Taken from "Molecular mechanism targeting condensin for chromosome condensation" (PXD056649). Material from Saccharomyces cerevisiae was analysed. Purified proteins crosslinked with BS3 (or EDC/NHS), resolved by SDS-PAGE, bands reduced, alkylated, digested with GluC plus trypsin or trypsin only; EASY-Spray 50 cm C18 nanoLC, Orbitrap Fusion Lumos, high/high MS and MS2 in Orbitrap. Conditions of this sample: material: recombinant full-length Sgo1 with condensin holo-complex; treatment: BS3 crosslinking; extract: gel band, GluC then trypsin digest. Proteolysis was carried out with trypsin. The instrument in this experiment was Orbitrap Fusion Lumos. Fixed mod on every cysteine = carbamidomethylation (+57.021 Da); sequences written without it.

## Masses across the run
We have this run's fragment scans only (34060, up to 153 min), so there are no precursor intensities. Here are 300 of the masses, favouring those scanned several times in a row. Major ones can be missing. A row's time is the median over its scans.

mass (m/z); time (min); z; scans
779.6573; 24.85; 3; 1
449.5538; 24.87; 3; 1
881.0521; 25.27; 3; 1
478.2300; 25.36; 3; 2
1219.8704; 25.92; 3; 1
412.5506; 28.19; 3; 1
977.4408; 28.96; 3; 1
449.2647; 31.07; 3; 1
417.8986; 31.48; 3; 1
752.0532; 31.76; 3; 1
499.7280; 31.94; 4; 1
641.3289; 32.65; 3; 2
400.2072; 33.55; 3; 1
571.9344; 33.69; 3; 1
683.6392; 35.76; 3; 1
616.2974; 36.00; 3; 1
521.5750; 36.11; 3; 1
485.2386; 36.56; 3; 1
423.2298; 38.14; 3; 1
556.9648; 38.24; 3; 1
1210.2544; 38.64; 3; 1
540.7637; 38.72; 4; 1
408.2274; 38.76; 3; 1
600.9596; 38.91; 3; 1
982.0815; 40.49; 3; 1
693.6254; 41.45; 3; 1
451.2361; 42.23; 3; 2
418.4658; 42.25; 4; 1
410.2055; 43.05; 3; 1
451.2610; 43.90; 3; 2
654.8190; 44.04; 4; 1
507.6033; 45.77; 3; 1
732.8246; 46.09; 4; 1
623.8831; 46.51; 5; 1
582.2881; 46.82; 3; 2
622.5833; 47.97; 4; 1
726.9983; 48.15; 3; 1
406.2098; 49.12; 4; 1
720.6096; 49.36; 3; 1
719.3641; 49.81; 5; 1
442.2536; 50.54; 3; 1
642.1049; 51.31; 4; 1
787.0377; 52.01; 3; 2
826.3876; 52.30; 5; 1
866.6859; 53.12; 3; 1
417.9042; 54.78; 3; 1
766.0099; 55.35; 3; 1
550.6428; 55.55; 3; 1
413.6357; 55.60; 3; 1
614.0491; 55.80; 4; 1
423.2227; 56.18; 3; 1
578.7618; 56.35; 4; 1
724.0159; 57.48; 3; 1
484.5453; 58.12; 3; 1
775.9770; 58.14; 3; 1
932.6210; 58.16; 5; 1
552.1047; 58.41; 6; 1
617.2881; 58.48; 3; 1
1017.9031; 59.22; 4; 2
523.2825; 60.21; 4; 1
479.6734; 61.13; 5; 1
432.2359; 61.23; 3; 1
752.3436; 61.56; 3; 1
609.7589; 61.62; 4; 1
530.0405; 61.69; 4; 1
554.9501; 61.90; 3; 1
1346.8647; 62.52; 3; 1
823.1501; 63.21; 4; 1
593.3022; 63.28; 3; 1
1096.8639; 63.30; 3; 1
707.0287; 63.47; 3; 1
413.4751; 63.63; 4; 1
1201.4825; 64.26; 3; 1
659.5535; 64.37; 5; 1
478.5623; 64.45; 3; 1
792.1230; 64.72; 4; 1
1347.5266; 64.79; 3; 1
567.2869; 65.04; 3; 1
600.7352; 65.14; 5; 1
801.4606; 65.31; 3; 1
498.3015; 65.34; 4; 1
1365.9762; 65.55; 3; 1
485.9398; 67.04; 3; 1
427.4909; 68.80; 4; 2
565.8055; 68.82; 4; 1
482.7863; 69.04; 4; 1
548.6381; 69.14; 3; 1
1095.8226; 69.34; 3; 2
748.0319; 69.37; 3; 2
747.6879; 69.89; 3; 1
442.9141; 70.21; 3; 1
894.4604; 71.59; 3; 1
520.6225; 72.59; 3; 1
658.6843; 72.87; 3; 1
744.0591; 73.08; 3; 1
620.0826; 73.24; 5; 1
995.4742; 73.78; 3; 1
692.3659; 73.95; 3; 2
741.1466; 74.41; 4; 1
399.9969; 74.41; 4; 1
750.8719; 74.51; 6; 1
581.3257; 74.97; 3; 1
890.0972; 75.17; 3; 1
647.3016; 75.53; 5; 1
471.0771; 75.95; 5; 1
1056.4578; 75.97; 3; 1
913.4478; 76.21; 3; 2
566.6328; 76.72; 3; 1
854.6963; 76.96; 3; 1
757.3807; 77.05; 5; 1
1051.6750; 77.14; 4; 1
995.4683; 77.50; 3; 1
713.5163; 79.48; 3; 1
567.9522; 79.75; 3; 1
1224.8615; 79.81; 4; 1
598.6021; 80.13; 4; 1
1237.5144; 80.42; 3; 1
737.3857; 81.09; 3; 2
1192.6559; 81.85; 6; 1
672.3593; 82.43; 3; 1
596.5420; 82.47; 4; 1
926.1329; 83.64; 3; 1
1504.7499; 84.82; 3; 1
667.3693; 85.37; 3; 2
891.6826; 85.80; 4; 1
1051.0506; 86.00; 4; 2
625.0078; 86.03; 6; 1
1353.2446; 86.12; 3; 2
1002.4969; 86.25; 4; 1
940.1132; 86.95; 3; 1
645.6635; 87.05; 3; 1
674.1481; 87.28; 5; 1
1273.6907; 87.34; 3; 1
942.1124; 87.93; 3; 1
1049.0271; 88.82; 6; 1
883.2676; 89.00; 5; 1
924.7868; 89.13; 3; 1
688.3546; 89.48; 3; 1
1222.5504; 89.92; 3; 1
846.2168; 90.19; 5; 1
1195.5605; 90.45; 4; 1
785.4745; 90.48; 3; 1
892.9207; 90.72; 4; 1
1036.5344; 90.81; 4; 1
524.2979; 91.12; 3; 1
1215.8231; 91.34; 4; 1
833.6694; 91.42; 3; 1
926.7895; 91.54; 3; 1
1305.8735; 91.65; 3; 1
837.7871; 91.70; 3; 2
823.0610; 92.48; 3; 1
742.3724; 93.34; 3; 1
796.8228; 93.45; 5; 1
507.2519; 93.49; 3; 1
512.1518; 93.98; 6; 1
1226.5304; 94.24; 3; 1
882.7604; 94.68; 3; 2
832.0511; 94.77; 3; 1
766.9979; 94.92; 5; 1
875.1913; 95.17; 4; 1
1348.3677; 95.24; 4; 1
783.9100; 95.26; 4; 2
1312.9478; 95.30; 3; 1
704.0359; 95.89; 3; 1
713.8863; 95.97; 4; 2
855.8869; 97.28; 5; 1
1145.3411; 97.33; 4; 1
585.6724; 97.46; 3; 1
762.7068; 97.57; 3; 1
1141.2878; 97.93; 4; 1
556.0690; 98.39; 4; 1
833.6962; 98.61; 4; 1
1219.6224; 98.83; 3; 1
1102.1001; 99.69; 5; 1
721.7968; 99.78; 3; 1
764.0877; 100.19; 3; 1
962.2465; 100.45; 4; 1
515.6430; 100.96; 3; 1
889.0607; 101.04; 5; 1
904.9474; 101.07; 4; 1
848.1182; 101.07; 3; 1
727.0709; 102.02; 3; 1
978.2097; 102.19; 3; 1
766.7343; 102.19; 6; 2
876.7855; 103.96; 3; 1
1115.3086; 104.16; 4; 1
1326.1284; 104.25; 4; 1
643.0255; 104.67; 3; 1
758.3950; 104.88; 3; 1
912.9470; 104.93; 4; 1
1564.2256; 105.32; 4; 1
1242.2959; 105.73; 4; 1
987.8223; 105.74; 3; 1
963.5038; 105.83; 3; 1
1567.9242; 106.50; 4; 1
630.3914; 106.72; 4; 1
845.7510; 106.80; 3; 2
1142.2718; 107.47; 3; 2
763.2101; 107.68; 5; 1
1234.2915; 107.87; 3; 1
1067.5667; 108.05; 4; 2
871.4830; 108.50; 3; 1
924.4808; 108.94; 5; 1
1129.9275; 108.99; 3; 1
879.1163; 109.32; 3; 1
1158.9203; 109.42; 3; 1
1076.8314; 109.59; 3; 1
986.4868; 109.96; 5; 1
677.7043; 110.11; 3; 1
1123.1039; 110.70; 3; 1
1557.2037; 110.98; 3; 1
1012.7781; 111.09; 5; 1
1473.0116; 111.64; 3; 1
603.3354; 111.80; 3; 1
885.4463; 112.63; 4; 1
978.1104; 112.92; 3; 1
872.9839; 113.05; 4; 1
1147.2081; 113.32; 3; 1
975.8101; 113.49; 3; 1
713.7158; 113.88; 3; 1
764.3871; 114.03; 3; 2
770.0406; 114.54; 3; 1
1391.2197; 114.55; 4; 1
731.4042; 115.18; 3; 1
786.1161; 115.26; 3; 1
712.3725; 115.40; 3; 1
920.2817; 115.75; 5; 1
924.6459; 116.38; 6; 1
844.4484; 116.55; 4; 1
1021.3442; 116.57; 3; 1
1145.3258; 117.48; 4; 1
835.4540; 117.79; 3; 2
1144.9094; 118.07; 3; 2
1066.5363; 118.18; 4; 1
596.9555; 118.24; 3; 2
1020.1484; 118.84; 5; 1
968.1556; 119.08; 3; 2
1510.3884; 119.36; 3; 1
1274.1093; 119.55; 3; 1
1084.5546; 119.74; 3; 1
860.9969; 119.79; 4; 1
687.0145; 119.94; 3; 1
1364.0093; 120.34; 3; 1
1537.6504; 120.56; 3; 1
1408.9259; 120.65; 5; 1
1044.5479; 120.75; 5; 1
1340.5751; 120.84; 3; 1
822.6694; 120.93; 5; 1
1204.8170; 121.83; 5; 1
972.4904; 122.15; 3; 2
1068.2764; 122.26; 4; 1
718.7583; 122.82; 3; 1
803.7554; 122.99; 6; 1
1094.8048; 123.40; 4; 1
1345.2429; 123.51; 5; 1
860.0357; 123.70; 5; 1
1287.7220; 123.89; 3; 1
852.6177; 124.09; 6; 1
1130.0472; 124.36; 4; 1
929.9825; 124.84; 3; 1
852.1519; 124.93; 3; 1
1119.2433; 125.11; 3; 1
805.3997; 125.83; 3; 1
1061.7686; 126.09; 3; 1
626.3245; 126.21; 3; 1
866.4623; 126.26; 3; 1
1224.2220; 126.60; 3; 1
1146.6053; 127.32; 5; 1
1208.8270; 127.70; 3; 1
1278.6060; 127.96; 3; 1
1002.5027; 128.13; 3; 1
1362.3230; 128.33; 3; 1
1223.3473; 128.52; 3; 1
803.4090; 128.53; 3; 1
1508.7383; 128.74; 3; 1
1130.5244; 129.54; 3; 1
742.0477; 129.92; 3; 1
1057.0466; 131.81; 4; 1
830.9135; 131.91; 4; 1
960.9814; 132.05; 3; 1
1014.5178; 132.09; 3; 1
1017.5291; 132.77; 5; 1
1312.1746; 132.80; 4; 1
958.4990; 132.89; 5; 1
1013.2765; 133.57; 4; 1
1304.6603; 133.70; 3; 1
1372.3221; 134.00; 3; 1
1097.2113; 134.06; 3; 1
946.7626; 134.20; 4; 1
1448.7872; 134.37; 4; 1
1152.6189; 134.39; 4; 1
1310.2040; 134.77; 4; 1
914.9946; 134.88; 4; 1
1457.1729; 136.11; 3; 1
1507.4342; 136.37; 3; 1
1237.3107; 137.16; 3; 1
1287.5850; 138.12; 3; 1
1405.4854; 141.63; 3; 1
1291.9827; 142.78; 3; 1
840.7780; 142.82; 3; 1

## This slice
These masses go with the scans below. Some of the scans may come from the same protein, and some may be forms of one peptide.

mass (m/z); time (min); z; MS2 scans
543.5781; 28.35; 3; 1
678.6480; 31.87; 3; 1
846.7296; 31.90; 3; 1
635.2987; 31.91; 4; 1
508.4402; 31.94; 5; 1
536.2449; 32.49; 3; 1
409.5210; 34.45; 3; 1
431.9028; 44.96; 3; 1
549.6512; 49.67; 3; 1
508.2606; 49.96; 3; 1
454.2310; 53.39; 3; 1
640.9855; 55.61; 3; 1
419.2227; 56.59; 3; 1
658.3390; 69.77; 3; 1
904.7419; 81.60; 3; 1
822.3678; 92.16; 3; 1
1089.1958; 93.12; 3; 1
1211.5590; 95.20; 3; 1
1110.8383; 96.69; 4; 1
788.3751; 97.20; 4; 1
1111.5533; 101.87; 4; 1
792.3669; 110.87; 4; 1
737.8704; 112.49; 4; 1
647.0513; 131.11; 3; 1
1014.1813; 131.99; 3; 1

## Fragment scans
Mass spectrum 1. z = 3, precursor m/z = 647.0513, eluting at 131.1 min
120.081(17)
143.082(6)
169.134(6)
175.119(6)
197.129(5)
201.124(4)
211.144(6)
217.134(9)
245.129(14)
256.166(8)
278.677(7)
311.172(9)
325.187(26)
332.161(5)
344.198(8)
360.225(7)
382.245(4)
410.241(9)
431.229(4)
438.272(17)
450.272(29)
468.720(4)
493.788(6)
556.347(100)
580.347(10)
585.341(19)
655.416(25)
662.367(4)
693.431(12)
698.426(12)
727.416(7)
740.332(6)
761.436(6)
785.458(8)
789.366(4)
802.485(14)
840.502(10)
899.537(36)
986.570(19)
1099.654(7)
Labelled peaks: 556.347: y5+, 899.537: y8+, 450.272: y8++, 325.187: int(PVQ), 655.416: y6+, 986.570: y9+, 585.341: int(PVQLF), 438.272: int(LPVQ), 120.081: imm F, 245.129: int(PF), 802.485: y7+, 693.431: b7+, 698.426: int(PVQLFI), 840.502: b8+, 580.347: b6+, 217.134: int(PF-CO), 410.241: int(VPVN), 311.172: int(PVN), 256.166: b3+, 344.198: int(PFV), 785.458: y7-NH3+, 360.225: y3+, 278.677: y5++, 1099.654: y10+, 211.144: int(LP), 493.788: y9++, 169.134: int(PV-CO), 143.082: b2+, 332.161: int(SPF), 197.129: int(PV), 201.124: int(IS), 431.229: int(SPFV)
Top candidate: AALPVQLFISPFVPVNVK
Posterior probability: 0.99
Close rivals: nothing close

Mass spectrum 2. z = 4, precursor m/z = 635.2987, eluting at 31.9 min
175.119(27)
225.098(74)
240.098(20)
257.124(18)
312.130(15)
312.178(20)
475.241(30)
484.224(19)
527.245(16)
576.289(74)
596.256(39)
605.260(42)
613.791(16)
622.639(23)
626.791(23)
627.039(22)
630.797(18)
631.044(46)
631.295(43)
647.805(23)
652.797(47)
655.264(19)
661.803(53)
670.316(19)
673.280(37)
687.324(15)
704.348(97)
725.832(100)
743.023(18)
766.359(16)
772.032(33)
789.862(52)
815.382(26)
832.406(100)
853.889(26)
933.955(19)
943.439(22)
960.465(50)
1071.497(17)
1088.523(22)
Labelled peaks: 725.832: b13++, 832.406: y6+, 704.348: y5+, 576.289: y4+, 225.098: b2+, 661.803: b12++, 789.862: b14++, 960.465: y7+, 652.797: b12-H2O++, 631.044: parent-NH3++++, 631.295: parent-NH3++++ iso1, 605.260: b11++, 596.256: b11-H2O++, 673.280: b6+, 772.032: y19+++, 475.241: y3+, 175.119: y1+, 815.382: y6-NH3+, 853.889: b15++, 622.639: y15+++, 1088.523: y8+, 943.439: y7-NH3+, 312.178: y2+, 484.224: b13+++, 655.264: b6-H2O+, 257.124: int(QQ), 743.023: y18+++, 630.797: parent-H2O++++, 1071.497: y8-NH3+, 687.324: y5-NH3+, 312.130: b3+
Top candidate: SHSHSHPHSQSLQQQQQTYHR
Posterior probability: 0.99
Close rivals: nothing close

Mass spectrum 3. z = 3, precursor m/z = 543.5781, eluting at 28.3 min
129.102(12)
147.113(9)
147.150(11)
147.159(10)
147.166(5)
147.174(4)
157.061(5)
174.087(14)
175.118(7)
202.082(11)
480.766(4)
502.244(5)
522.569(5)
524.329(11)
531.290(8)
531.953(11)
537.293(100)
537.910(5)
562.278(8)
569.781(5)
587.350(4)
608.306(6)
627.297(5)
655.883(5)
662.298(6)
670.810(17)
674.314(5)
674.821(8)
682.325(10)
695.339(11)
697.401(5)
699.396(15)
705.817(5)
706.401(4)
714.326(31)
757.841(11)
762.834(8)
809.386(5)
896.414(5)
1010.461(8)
Labelled peaks: 714.326: y13++, 670.810: y12++, 174.087: a2+, 129.102: y1-H2O+, 202.082: b2+, 695.339: y6+, 757.841: y14++, 682.325: y13-CH4SO++, 147.113: y1+, 1010.461: y9+, 662.298: y12-NH3++, 608.306: y5+, 705.817: y13-NH3++, 569.781: y10++, 809.386: y7+, 627.297: y11++, 896.414: y8+
Top candidate: NSSSDKNSNSNM[Oxidation]SLK
Posterior probability: 0.99
Close rivals: nothing close

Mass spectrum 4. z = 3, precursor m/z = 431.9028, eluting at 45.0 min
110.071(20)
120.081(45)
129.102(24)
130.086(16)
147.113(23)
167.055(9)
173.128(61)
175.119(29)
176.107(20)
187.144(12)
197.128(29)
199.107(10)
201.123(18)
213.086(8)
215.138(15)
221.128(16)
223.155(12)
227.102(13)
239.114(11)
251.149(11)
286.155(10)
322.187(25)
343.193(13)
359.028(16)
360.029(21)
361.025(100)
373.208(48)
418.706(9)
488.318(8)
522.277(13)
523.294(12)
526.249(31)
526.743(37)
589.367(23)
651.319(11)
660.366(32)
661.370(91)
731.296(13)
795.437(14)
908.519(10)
Labelled peaks: 373.208: y3+, 120.081: imm F, 322.187: int(HIA), 129.102: y1-H2O+, 147.113: y1+, 110.071: imm H, 221.128: a2+, 130.086: y1-NH3+, 795.437: y7+, 523.294: y9++, 908.519: y8+
Top candidate: FTHIAHTLPEK
Posterior probability: 0.99
Close rivals: nothing close

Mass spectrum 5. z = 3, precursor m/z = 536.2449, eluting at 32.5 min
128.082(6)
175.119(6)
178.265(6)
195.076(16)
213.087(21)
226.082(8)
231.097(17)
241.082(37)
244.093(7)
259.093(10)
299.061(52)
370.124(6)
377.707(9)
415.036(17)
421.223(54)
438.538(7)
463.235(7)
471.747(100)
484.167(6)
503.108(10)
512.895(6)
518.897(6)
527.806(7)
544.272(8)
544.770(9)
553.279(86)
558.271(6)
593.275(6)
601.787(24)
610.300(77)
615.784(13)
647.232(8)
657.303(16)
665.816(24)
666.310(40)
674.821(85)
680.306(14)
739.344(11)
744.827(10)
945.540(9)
Labelled peaks: 471.747: y8++, 553.279: y9++, 674.821: y11++, 610.300: y10++, 421.223: y7++, 666.310: y11-NH3++, 241.082: b2-H2O+, 665.816: y11-H2O++, 601.787: y10-NH3++, 231.097: a2+, 739.344: y12++, 259.093: b2+, 544.770: y9-NH3++, 377.707: y6++, 226.082: int(EN-H2O), 544.272: y9-H2O++, 647.232: b5-H2O+, 463.235: y8-NH3++, 244.093: int(EN), 370.124: b3-H2O+, 484.167: b4-H2O+, 175.119: y1+
Top candidate: EEENYTSATHNRR
Posterior probability: 0.99
Close rivals: nothing close

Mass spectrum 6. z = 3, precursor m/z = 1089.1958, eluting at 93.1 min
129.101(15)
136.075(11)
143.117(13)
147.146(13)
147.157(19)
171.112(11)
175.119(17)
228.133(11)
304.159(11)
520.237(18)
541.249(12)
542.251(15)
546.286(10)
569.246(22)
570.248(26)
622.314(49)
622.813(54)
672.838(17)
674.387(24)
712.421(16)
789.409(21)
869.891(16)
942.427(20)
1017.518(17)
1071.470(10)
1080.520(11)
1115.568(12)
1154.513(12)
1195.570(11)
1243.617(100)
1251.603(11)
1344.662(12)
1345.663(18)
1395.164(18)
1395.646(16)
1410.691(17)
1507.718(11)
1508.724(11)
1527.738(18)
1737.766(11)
Labelled peaks: 1243.617: b11+, 1345.663: b12+ iso1, 175.119: y1+, 1395.646: y24++, 1344.662: b12+, 136.075: imm Y
Top candidate: LFTNYITATAFTCGMDDLRLTAEGNKWR
Posterior probability: 0.50
Close rivals: none of these (prob. 0.50)

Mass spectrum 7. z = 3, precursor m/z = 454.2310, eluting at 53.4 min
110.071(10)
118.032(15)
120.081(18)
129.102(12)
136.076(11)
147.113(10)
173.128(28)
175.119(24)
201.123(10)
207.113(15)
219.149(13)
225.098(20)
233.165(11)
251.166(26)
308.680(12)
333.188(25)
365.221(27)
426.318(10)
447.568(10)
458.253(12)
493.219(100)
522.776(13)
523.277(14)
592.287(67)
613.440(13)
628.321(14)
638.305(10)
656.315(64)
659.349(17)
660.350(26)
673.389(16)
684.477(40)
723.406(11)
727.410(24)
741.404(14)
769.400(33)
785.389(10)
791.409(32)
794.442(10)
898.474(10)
Labelled peaks: 493.219: y4+, 592.287: y5+, 656.315: b7+, 769.400: b8+, 333.188: y3+, 175.119: y1+, 741.404: a8+, 628.321: a7+, 136.076: imm Y, 110.071: imm H, 638.305: b7-H2O+
Top candidate: IGHGAYGIVCSAR
Posterior probability: 0.90
Close rivals: nothing close

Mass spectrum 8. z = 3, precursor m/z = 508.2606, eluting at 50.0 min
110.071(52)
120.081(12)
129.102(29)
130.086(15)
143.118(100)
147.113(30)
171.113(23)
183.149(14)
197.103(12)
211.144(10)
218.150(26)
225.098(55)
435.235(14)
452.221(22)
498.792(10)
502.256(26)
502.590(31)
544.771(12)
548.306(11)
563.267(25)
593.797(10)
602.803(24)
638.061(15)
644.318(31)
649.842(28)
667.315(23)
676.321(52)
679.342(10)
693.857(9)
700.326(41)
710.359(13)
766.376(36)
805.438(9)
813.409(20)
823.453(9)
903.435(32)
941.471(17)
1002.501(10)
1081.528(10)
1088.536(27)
Labelled peaks: 225.098: b2+, 110.071: imm H, 700.326: y6+, 502.590: parent-H2O+++ iso1, 147.113: y1+, 129.102: y1-H2O+, 649.842: y11++, 1088.536: y9+, 502.256: parent-H2O+++, 218.150: y2+, 563.267: y5+, 813.409: y7+, 941.471: y8+, 130.086: y1-NH3+, 183.149: int(PI-CO), 435.235: b4+, 710.359: b6+, 544.771: y9++, 120.081: imm F, 197.103: a2+, 211.144: int(PI), 823.453: b7+, 805.438: b7-H2O+
Top candidate: HSPIFQIHSEEAK
Posterior probability: 0.99
Close rivals: nothing close

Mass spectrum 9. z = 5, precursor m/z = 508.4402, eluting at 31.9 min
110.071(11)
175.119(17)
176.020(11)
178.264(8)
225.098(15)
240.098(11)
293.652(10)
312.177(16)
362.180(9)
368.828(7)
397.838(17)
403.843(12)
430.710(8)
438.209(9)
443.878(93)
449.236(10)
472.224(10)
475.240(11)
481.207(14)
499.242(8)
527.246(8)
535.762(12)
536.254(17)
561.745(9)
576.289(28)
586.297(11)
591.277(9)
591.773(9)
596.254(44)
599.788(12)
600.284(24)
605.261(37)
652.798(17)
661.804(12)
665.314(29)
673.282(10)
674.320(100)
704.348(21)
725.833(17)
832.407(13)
The same neutral mass as scan 2, at another charge and at about the same time. Recurring here: scan 2's b12++, b13++, y1+, y2+, y3+, y4+, y5+ and y6+.
Labelled peaks: 596.254: b11-H2O++, 605.261: b11++, 576.289: y4+, 600.284: y9-NH3++, 704.348: y5+, 175.119: y1+, 536.254: y8-NH3++, 725.833: b13++, 652.798: b12-H2O++, 312.177: y2+, 225.098: b2+, 832.407: y6+, 661.804: b12++, 403.843: b11+++, 599.788: y9-H2O++, 535.762: y8-H2O++, 475.240: y3+, 110.071: imm H, 673.282: b6+, 472.224: y7-NH3++, 561.745: b10++
Top candidate: SHSHSHPHSQSLQQQQQTYHR
Posterior probability: 0.99
Close rivals: nothing close

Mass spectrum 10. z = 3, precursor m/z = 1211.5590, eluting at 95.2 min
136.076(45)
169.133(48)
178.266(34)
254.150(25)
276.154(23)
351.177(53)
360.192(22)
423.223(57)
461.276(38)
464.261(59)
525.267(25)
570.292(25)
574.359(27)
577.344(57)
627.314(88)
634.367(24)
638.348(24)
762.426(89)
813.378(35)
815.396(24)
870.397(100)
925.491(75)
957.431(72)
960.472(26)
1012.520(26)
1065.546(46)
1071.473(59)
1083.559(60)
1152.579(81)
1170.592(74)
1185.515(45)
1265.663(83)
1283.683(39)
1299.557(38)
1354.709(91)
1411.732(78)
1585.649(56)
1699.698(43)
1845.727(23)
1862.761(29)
Labelled peaks: 870.397: y8+, 1354.709: b13+, 762.426: b7+, 627.314: y5+, 1265.663: b12-H2O+, 1152.579: b11-H2O+, 1411.732: b14+, 925.491: b8+, 1170.592: b11+, 957.431: y9+, 1083.559: b10+, 1071.473: y10+, 464.261: b4+, 423.223: y3+, 577.344: b5+, 1585.649: y15+, 351.177: b3+, 1065.546: b10-H2O+, 136.076: imm Y, 1185.515: y11+, 1699.698: y16+, 1283.683: b12+, 1299.557: y12+, 813.378: y7+, 1862.761: y17+, 1012.520: b9+, 570.292: y4+, 254.150: int(GPV), 634.367: b6+, 276.154: y2+, 1845.727: y17-NH3+, 360.192: int(PVY)
Top candidate: VNHLLGQYSASIAGPVYYNGNDNNNSGGEGFFEK
Posterior probability: 0.99
Close rivals: nothing close

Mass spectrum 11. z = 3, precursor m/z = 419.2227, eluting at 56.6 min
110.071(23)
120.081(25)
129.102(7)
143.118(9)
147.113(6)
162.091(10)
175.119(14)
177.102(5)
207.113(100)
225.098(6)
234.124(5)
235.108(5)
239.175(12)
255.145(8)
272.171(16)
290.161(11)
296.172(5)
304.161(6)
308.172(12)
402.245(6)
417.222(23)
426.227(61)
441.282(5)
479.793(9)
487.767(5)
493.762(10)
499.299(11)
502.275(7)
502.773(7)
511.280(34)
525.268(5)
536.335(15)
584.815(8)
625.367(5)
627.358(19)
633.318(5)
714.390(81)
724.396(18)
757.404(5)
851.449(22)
Labelled peaks: 207.113: a2+, 714.390: y6+, 426.227: y7++, 511.280: y9++, 120.081: imm F, 110.071: imm H, 417.222: y7-H2O++, 851.449: y7+, 627.358: y5+, 272.171: y2+, 175.119: y1+, 308.172: int(GIH), 499.299: y4+, 584.815: y10++, 255.145: y2-NH3+, 502.773: y9-H2O++ iso1, 502.275: y9-H2O++, 225.098: int(HS), 235.108: b2+
Top candidate: SFGIHSQNLPR
Posterior probability: 0.99
Close rivals: nothing close

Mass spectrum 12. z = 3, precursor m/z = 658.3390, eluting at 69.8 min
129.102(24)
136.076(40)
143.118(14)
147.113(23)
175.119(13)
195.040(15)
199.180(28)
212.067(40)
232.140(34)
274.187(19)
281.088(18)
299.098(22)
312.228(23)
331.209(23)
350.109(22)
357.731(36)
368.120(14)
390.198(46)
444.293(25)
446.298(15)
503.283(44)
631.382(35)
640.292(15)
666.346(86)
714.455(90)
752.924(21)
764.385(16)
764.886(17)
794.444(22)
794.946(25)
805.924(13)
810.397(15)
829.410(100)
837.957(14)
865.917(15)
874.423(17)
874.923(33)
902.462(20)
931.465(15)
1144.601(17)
Labelled peaks: none
Top candidate: no reliable match

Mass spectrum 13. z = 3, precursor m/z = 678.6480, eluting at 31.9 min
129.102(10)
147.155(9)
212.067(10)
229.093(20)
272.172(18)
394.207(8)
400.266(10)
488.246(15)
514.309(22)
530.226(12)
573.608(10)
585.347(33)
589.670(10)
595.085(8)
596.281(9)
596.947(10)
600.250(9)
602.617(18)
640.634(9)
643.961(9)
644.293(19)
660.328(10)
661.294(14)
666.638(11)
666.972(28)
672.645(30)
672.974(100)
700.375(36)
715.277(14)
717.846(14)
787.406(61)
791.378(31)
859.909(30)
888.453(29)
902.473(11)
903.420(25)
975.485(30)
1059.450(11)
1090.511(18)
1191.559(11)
Labelled peaks: 672.974: parent-NH3+++, 787.406: y7+, 700.375: y6+, 585.347: y5+, 791.378: y14++, 672.645: parent-H2O+++, 975.485: y9+, 859.909: y15++, 888.453: y8+, 903.420: y16++, 514.309: y4+, 229.093: b2+, 272.172: y2+, 1090.511: y10+, 602.617: y16+++, 488.246: y9++, 717.846: y13++, 715.277: b6+, 530.226: b9++, 1059.450: b9+, 1191.559: y11+, 400.266: y3+, 660.328: y12++, 212.067: b2-NH3+, 573.608: y15+++, 600.250: b5+, 640.634: y17+++, 596.281: y11++, 394.207: y7++
Top candidate: NNSHFDKTDSTSDANKPR
Posterior probability: 0.99
Close rivals: nothing close

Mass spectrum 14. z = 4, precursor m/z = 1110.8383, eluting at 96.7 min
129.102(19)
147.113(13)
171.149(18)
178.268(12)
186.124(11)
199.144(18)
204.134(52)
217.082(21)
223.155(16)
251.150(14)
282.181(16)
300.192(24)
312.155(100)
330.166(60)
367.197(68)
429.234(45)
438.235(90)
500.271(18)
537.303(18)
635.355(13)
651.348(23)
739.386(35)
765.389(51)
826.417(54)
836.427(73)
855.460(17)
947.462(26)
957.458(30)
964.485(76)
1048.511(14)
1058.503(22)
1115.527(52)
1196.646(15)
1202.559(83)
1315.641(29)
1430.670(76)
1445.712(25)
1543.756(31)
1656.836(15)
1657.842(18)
Labelled peaks: none
Top candidate: no peptide assigned

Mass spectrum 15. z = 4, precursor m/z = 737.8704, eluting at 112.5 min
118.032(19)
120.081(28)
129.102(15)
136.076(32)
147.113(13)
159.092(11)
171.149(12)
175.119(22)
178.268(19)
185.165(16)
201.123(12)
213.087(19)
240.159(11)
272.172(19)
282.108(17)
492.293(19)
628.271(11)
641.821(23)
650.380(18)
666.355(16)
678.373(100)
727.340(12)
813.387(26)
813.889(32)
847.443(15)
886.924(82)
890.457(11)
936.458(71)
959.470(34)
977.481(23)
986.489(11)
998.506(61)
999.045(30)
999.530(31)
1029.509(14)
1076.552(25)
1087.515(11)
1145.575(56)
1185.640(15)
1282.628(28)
Labelled peaks: 678.373: b6+, 886.924: y15++, 936.458: y16++, 998.506: y9+, 1145.575: y10+, 959.470: b9-H2O+, 136.076: imm Y, 813.889: y14++ iso1, 120.081: imm F, 1282.628: y11+, 813.387: y14++, 1076.552: b10+, 977.481: b9+, 641.821: y11++, 175.119: y1+, 492.293: b5+, 213.087: int(PD), 650.380: a6+, 666.355: y5+, 1029.509: y18++, 890.457: b8+, 159.092: imm W
Top candidate: LHGLAWPDSVVFDEVHFGGFASQYIR picked at isotope +1
Posterior probability: 0.90
Close rivals: nothing close

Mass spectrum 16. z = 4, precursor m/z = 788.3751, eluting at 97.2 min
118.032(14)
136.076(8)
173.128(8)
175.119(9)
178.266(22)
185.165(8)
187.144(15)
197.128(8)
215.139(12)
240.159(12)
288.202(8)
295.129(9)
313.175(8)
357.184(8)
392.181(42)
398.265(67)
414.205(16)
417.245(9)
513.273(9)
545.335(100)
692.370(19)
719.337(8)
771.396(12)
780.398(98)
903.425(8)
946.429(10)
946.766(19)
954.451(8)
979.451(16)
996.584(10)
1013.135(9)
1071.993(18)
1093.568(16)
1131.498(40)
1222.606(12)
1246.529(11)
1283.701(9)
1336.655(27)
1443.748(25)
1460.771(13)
Labelled peaks: 1131.498: y10+, 946.766: y24+++ iso1, 1071.993: y18++, 979.451: y25+++, 187.144: a2+, 215.139: b2+, 1246.529: y11+, 946.429: y24+++, 1013.135: y26+++, 719.337: y6+, 136.076: imm Y, 197.128: b2-H2O+
Top candidate: ITVDEALEHPYLSIWHDPADEPVCSEK
Posterior probability: 0.90
Close rivals: nothing close

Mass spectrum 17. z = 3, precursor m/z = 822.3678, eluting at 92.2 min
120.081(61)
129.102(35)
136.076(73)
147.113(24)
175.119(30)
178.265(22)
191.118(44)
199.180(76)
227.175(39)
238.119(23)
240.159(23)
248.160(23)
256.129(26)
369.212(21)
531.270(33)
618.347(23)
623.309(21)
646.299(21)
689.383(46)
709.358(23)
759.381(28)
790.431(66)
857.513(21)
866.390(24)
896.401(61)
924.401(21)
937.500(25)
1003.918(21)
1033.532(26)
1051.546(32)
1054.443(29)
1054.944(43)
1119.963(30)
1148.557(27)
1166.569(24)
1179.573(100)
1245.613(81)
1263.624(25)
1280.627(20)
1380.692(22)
Labelled peaks: 1179.573: y9+, 199.180: a2+, 136.076: imm Y, 1054.944: y16++ iso1, 227.175: b2+, 531.270: y4+, 1119.963: y17++, 175.119: y1+, 1054.443: y16++, 759.381: y6+, 866.390: y13++, 646.299: y5+, 1003.918: y15++, 1280.627: y10+
Top candidate: LIMTCDYCQTPWHLDCVPR
Posterior probability: 0.99
Close rivals: nothing close

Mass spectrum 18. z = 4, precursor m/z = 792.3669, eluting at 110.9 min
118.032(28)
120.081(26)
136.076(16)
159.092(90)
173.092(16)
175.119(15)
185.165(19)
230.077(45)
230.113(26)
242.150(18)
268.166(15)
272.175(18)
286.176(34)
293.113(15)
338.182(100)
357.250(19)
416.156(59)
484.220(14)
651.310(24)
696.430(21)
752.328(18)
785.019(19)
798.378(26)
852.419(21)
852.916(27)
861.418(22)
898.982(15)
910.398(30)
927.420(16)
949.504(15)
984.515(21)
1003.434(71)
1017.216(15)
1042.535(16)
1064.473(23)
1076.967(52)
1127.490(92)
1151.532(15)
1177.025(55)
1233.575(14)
Labelled peaks: 338.182: y2+, 1127.490: y18++, 159.092: imm W, 1003.434: y16++, 416.156: b3+, 1177.025: y19++, 1076.967: y17++, 230.077: b2+, 286.176: int(ITA), 910.398: y14++, 798.378: y6+, 120.081: imm F, 651.310: y5+, 1064.473: y8+, 785.019: y19+++, 136.076: imm Y, 173.092: int(TA), 927.420: y7+, 268.166: int(ITA-H2O), 175.119: y1+, 1233.575: y20++
Top candidate: DNWITAIVTFGEGYHNFHHEFPTDYR
Posterior probability: 0.99
Close rivals: nothing close

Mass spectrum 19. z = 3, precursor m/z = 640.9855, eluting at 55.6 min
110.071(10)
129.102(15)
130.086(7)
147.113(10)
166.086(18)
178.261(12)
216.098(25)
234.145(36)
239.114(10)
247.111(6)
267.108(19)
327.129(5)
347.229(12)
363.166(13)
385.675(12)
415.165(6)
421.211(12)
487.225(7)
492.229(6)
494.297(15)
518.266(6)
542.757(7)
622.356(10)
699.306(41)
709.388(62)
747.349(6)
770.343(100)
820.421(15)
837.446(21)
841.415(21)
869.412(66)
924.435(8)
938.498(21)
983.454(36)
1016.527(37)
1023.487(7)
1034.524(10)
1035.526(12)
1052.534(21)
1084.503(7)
Labelled peaks: 770.343: b7+, 869.412: b8+, 709.388: y6+, 699.306: b6+, 983.454: b9+, 234.145: y2+, 216.098: b2+, 938.498: y8+, 837.446: y7+, 1052.534: y9+, 841.415: a8+, 129.102: y1-H2O+, 820.421: y7-NH3+, 494.297: y4+, 363.166: int(SQF), 347.229: y3+, 1035.526: y9-H2O+ iso1, 385.675: b7++, 622.356: y5+, 147.113: y1+, 1034.524: y9-H2O+, 542.757: b10++, 487.225: b4+, 130.086: y1-NH3+, 1084.503: b10+, 492.229: b9++
Top candidate: SQDRPDAVNTQSQFISK
Posterior probability: 0.99
Close rivals: nothing close

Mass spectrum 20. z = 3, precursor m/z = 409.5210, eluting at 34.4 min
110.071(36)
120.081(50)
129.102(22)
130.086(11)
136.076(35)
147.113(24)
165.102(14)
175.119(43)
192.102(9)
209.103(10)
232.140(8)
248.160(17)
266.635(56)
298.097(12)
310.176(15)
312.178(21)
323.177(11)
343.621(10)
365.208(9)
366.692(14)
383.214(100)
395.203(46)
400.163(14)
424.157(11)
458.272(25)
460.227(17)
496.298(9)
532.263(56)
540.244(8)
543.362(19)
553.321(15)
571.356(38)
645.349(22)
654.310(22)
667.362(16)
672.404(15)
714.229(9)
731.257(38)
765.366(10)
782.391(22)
Labelled peaks: 383.214: y3+, 120.081: imm F, 175.119: y1+, 731.257: b6+, 110.071: imm H, 782.391: y7+, 312.178: y2+, 460.227: y8++, 667.362: y6+, 553.321: y5+, 298.097: int(CH), 424.157: int(HDNG), 765.366: y7-NH3+, 209.103: int(AH), 714.229: b6-NH3+, 496.298: y4+, 540.244: y9++
Top candidate: FCHDNGIAHR
Posterior probability: 0.99
Close rivals: nothing close

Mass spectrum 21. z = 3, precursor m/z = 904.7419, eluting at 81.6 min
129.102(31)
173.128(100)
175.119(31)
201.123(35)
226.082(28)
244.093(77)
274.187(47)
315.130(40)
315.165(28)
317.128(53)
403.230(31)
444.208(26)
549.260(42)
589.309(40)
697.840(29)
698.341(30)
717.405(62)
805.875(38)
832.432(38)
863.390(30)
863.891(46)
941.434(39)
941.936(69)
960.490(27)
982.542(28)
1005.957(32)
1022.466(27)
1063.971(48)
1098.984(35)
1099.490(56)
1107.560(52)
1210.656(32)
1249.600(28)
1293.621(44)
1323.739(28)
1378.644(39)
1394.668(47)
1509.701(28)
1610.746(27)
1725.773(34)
Labelled peaks: 173.128: a2+, 244.093: int(NE), 941.936: y16++ iso1, 717.405: y5+, 1099.490: y19++ iso1, 1107.560: y8+, 1394.668: y11+, 274.187: y2+, 863.891: y14++ iso1, 1293.621: y10+, 315.130: int(NEA), 589.309: y4+, 941.434: y16++, 832.432: y6+, 805.875: y13++, 1098.984: y19++, 201.123: b2+, 1725.773: y14+, 1005.957: y17++, 175.119: y1+, 403.230: y3+, 863.390: y14++, 698.341: y11++ iso1, 697.840: y11++, 226.082: int(NE-H2O), 1509.701: y12+, 315.165: b3+, 1610.746: y13+, 960.490: y7+, 444.208: b4+
Top candidate: SLNEAADEGVDTDTGEFQDKWEVR picked at isotope +1
Posterior probability: 0.99
Close rivals: nothing close

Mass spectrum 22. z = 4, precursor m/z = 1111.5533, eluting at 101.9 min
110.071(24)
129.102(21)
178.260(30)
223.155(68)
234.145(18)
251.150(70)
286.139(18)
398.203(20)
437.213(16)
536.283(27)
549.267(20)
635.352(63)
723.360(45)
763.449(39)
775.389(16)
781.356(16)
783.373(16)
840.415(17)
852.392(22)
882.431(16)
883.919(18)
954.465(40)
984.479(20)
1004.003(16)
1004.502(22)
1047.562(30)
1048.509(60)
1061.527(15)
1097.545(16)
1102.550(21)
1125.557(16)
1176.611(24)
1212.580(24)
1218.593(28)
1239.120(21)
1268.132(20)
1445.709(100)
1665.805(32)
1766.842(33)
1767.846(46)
Labelled peaks: none
Top candidate: unknown

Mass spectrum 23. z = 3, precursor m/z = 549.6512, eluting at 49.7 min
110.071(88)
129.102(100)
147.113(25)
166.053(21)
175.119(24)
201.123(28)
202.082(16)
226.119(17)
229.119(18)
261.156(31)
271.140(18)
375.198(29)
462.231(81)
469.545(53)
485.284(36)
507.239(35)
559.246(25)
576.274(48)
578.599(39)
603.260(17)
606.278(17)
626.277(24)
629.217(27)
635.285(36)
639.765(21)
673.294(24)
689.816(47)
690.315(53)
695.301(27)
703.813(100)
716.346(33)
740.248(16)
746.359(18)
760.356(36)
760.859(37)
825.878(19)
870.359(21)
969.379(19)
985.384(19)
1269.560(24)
Labelled peaks: none
Top candidate: unknown
Several fragments fit a peptide of similar m/z: KTEDEIHEDTAHLMTTSNNNSNNK/5 at m/z 549.45, with 147.113: y1+, 261.156: y2+, 375.198: y3+, 462.231: y4+, 576.274: y5+, 603.260: b5+, 690.315: y6+, 716.346: b6+, 1269.560: b11+

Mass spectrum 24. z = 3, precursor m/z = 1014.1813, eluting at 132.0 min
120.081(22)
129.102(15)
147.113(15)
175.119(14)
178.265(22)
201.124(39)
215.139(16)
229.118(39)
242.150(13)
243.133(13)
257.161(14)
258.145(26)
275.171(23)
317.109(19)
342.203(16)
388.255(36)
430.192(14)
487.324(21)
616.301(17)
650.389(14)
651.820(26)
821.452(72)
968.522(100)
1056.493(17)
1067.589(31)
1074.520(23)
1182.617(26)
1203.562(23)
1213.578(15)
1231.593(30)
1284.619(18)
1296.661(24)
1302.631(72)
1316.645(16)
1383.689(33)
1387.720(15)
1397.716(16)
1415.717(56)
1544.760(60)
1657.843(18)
Labelled peaks: 968.522: y8+, 1302.631: b11+, 821.452: y7+, 1544.760: b13+, 1415.717: b12+, 201.124: a2+, 229.118: b2+, 388.255: y3+, 1383.689: y12+, 1067.589: y9+, 1231.593: b10+, 258.145: y2-NH3+, 1182.617: y10+, 651.820: b11++, 1296.661: y11+, 275.171: y2+, 120.081: imm F, 487.324: y4+, 317.109: int(SND), 1657.843: b14+, 1284.619: b11-H2O+, 616.301: b10++, 342.203: b3+, 1397.716: b12-H2O+, 215.139: int(EI-CO), 1387.720: a12+, 147.113: y1+, 129.102: y1-H2O+, 1213.578: b10-H2O+, 257.161: y2-H2O+, 430.192: int(LSND), 650.389: y5+, 243.133: int(EI), 242.150: int(IQ)
Top candidate: EVIFNEIRDDAIELSNDVFGNYVIQK
Posterior probability: 0.99
Close rivals: nothing close

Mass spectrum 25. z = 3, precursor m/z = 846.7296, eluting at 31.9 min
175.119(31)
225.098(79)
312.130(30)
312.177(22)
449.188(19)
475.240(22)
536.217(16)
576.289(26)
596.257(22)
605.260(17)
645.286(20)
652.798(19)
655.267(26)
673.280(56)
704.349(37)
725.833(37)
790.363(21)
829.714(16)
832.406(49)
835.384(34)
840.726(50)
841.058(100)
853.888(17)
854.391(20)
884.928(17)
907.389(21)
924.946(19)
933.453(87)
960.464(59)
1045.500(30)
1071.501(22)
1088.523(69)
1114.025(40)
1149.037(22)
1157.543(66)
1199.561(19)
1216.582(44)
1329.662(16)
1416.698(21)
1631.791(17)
Same neutral mass as scan 2, at another charge and at about the same time. Recurring here: that scan's y1+, y2+, y3+, y4+, y5+, y6+, y7+ and y8+.
Labelled peaks: 841.058: parent-NH3+++, 933.453: y15++, 225.098: b2+, 1088.523: y8+, 1157.543: y19++, 960.464: y7+, 673.280: b6+, 840.726: parent-H2O+++, 832.406: y6+, 1216.582: y9+, 725.833: b13++, 704.349: y5+, 175.119: y1+, 1045.500: y17++, 312.130: b3+, 576.289: y4+, 655.267: b6-H2O+, 312.177: y2+, 1149.037: y19-NH3++, 596.257: b11-H2O++, 1071.501: y8-NH3+, 475.240: y3+, 1416.698: y11+, 907.389: b8+, 645.286: a6+, 854.391: b15++ iso1, 1199.561: y9-NH3+, 924.946: y15-NH3++, 652.798: b12-H2O++, 449.188: b4+, 884.928: y14++, 853.888: b15++, 605.260: b11++, 1631.791: y13+, 536.217: b5+, 1329.662: y10+
Top candidate: SHSHSHPHSQSLQQQQQTYHR
Posterior probability: 0.99
Close rivals: nothing close

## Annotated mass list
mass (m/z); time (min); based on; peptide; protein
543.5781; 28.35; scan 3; NSSSDKNSNSNM[Oxidation]SLK; PUF3
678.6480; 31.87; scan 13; NNSHFDKTDSTSDANKPR; ROD1
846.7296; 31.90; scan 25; SHSHSHPHSQSLQQQQQTYHR; PUF3
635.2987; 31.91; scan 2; SHSHSHPHSQSLQQQQQTYHR; PUF3
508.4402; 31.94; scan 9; SHSHSHPHSQSLQQQQQTYHR; PUF3
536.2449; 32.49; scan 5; EEENYTSATHNRR; ROD1
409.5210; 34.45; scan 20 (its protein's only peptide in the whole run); FCHDNGIAHR; PTK2 (rests on one peptide)
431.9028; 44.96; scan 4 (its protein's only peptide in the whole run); FTHIAHTLPEK; SSN2 (rests on one peptide)
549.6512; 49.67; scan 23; not assigned; -
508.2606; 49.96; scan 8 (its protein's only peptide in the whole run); HSPIFQIHSEEAK; ZDS2 (rests on one peptide)
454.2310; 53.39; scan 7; IGHGAYGIVCSAR; SLT2
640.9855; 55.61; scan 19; SQDRPDAVNTQSQFISK; PUF3
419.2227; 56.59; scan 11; SFGIHSQNLPR; SLT2
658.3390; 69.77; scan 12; not assigned; -
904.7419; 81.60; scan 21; SLNEAADEGVDTDTGEFQDKWEVR picked at isotope +1; ROD1
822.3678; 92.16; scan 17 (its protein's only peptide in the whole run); LIMTCDYCQTPWHLDCVPR; RCO1 (rests on one peptide)
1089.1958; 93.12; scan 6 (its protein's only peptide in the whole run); LFTNYITATAFTCGMDDLRLTAEGNKWR (uncertain); RPA190, if the peptide is right (rests on one peptide)
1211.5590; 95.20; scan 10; VNHLLGQYSASIAGPVYYNGNDNNNSGGEGFFEK; PUF3
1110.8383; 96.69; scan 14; not assigned; -
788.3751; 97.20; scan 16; ITVDEALEHPYLSIWHDPADEPVCSEK; SLT2
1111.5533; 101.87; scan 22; not assigned; -
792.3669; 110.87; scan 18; DNWITAIVTFGEGYHNFHHEFPTDYR; OLE1
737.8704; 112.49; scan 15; LHGLAWPDSVVFDEVHFGGFASQYIR picked at isotope +1; PMT1
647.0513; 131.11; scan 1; AALPVQLFISPFVPVNVK; ROD1
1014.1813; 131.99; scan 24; EVIFNEIRDDAIELSNDVFGNYVIQK; PUF3

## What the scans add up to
- Scans 1, 5, 13 and 21: 4 peptides of Protein ROD1 (ROD1, Q02805). These scans cover residues 315-338, 384-401 and 772-802 of its 837 residues.
- Scans 2, 3, 9, 10, 19, 24 and 25: 5 peptides of mRNA-binding protein PUF3 (PUF3, Q07807). These scans cover residues 141-174, 188-204, 494-514, 523-537 and 569-594 of its 879 residues.
- Scans 7, 11 and 16: 3 peptides of Mitogen-activated protein kinase SLT2/MPK1 (SLT2, Q00772). These scans cover residues 29-41, 307-333 and 423-433 of its 484 residues.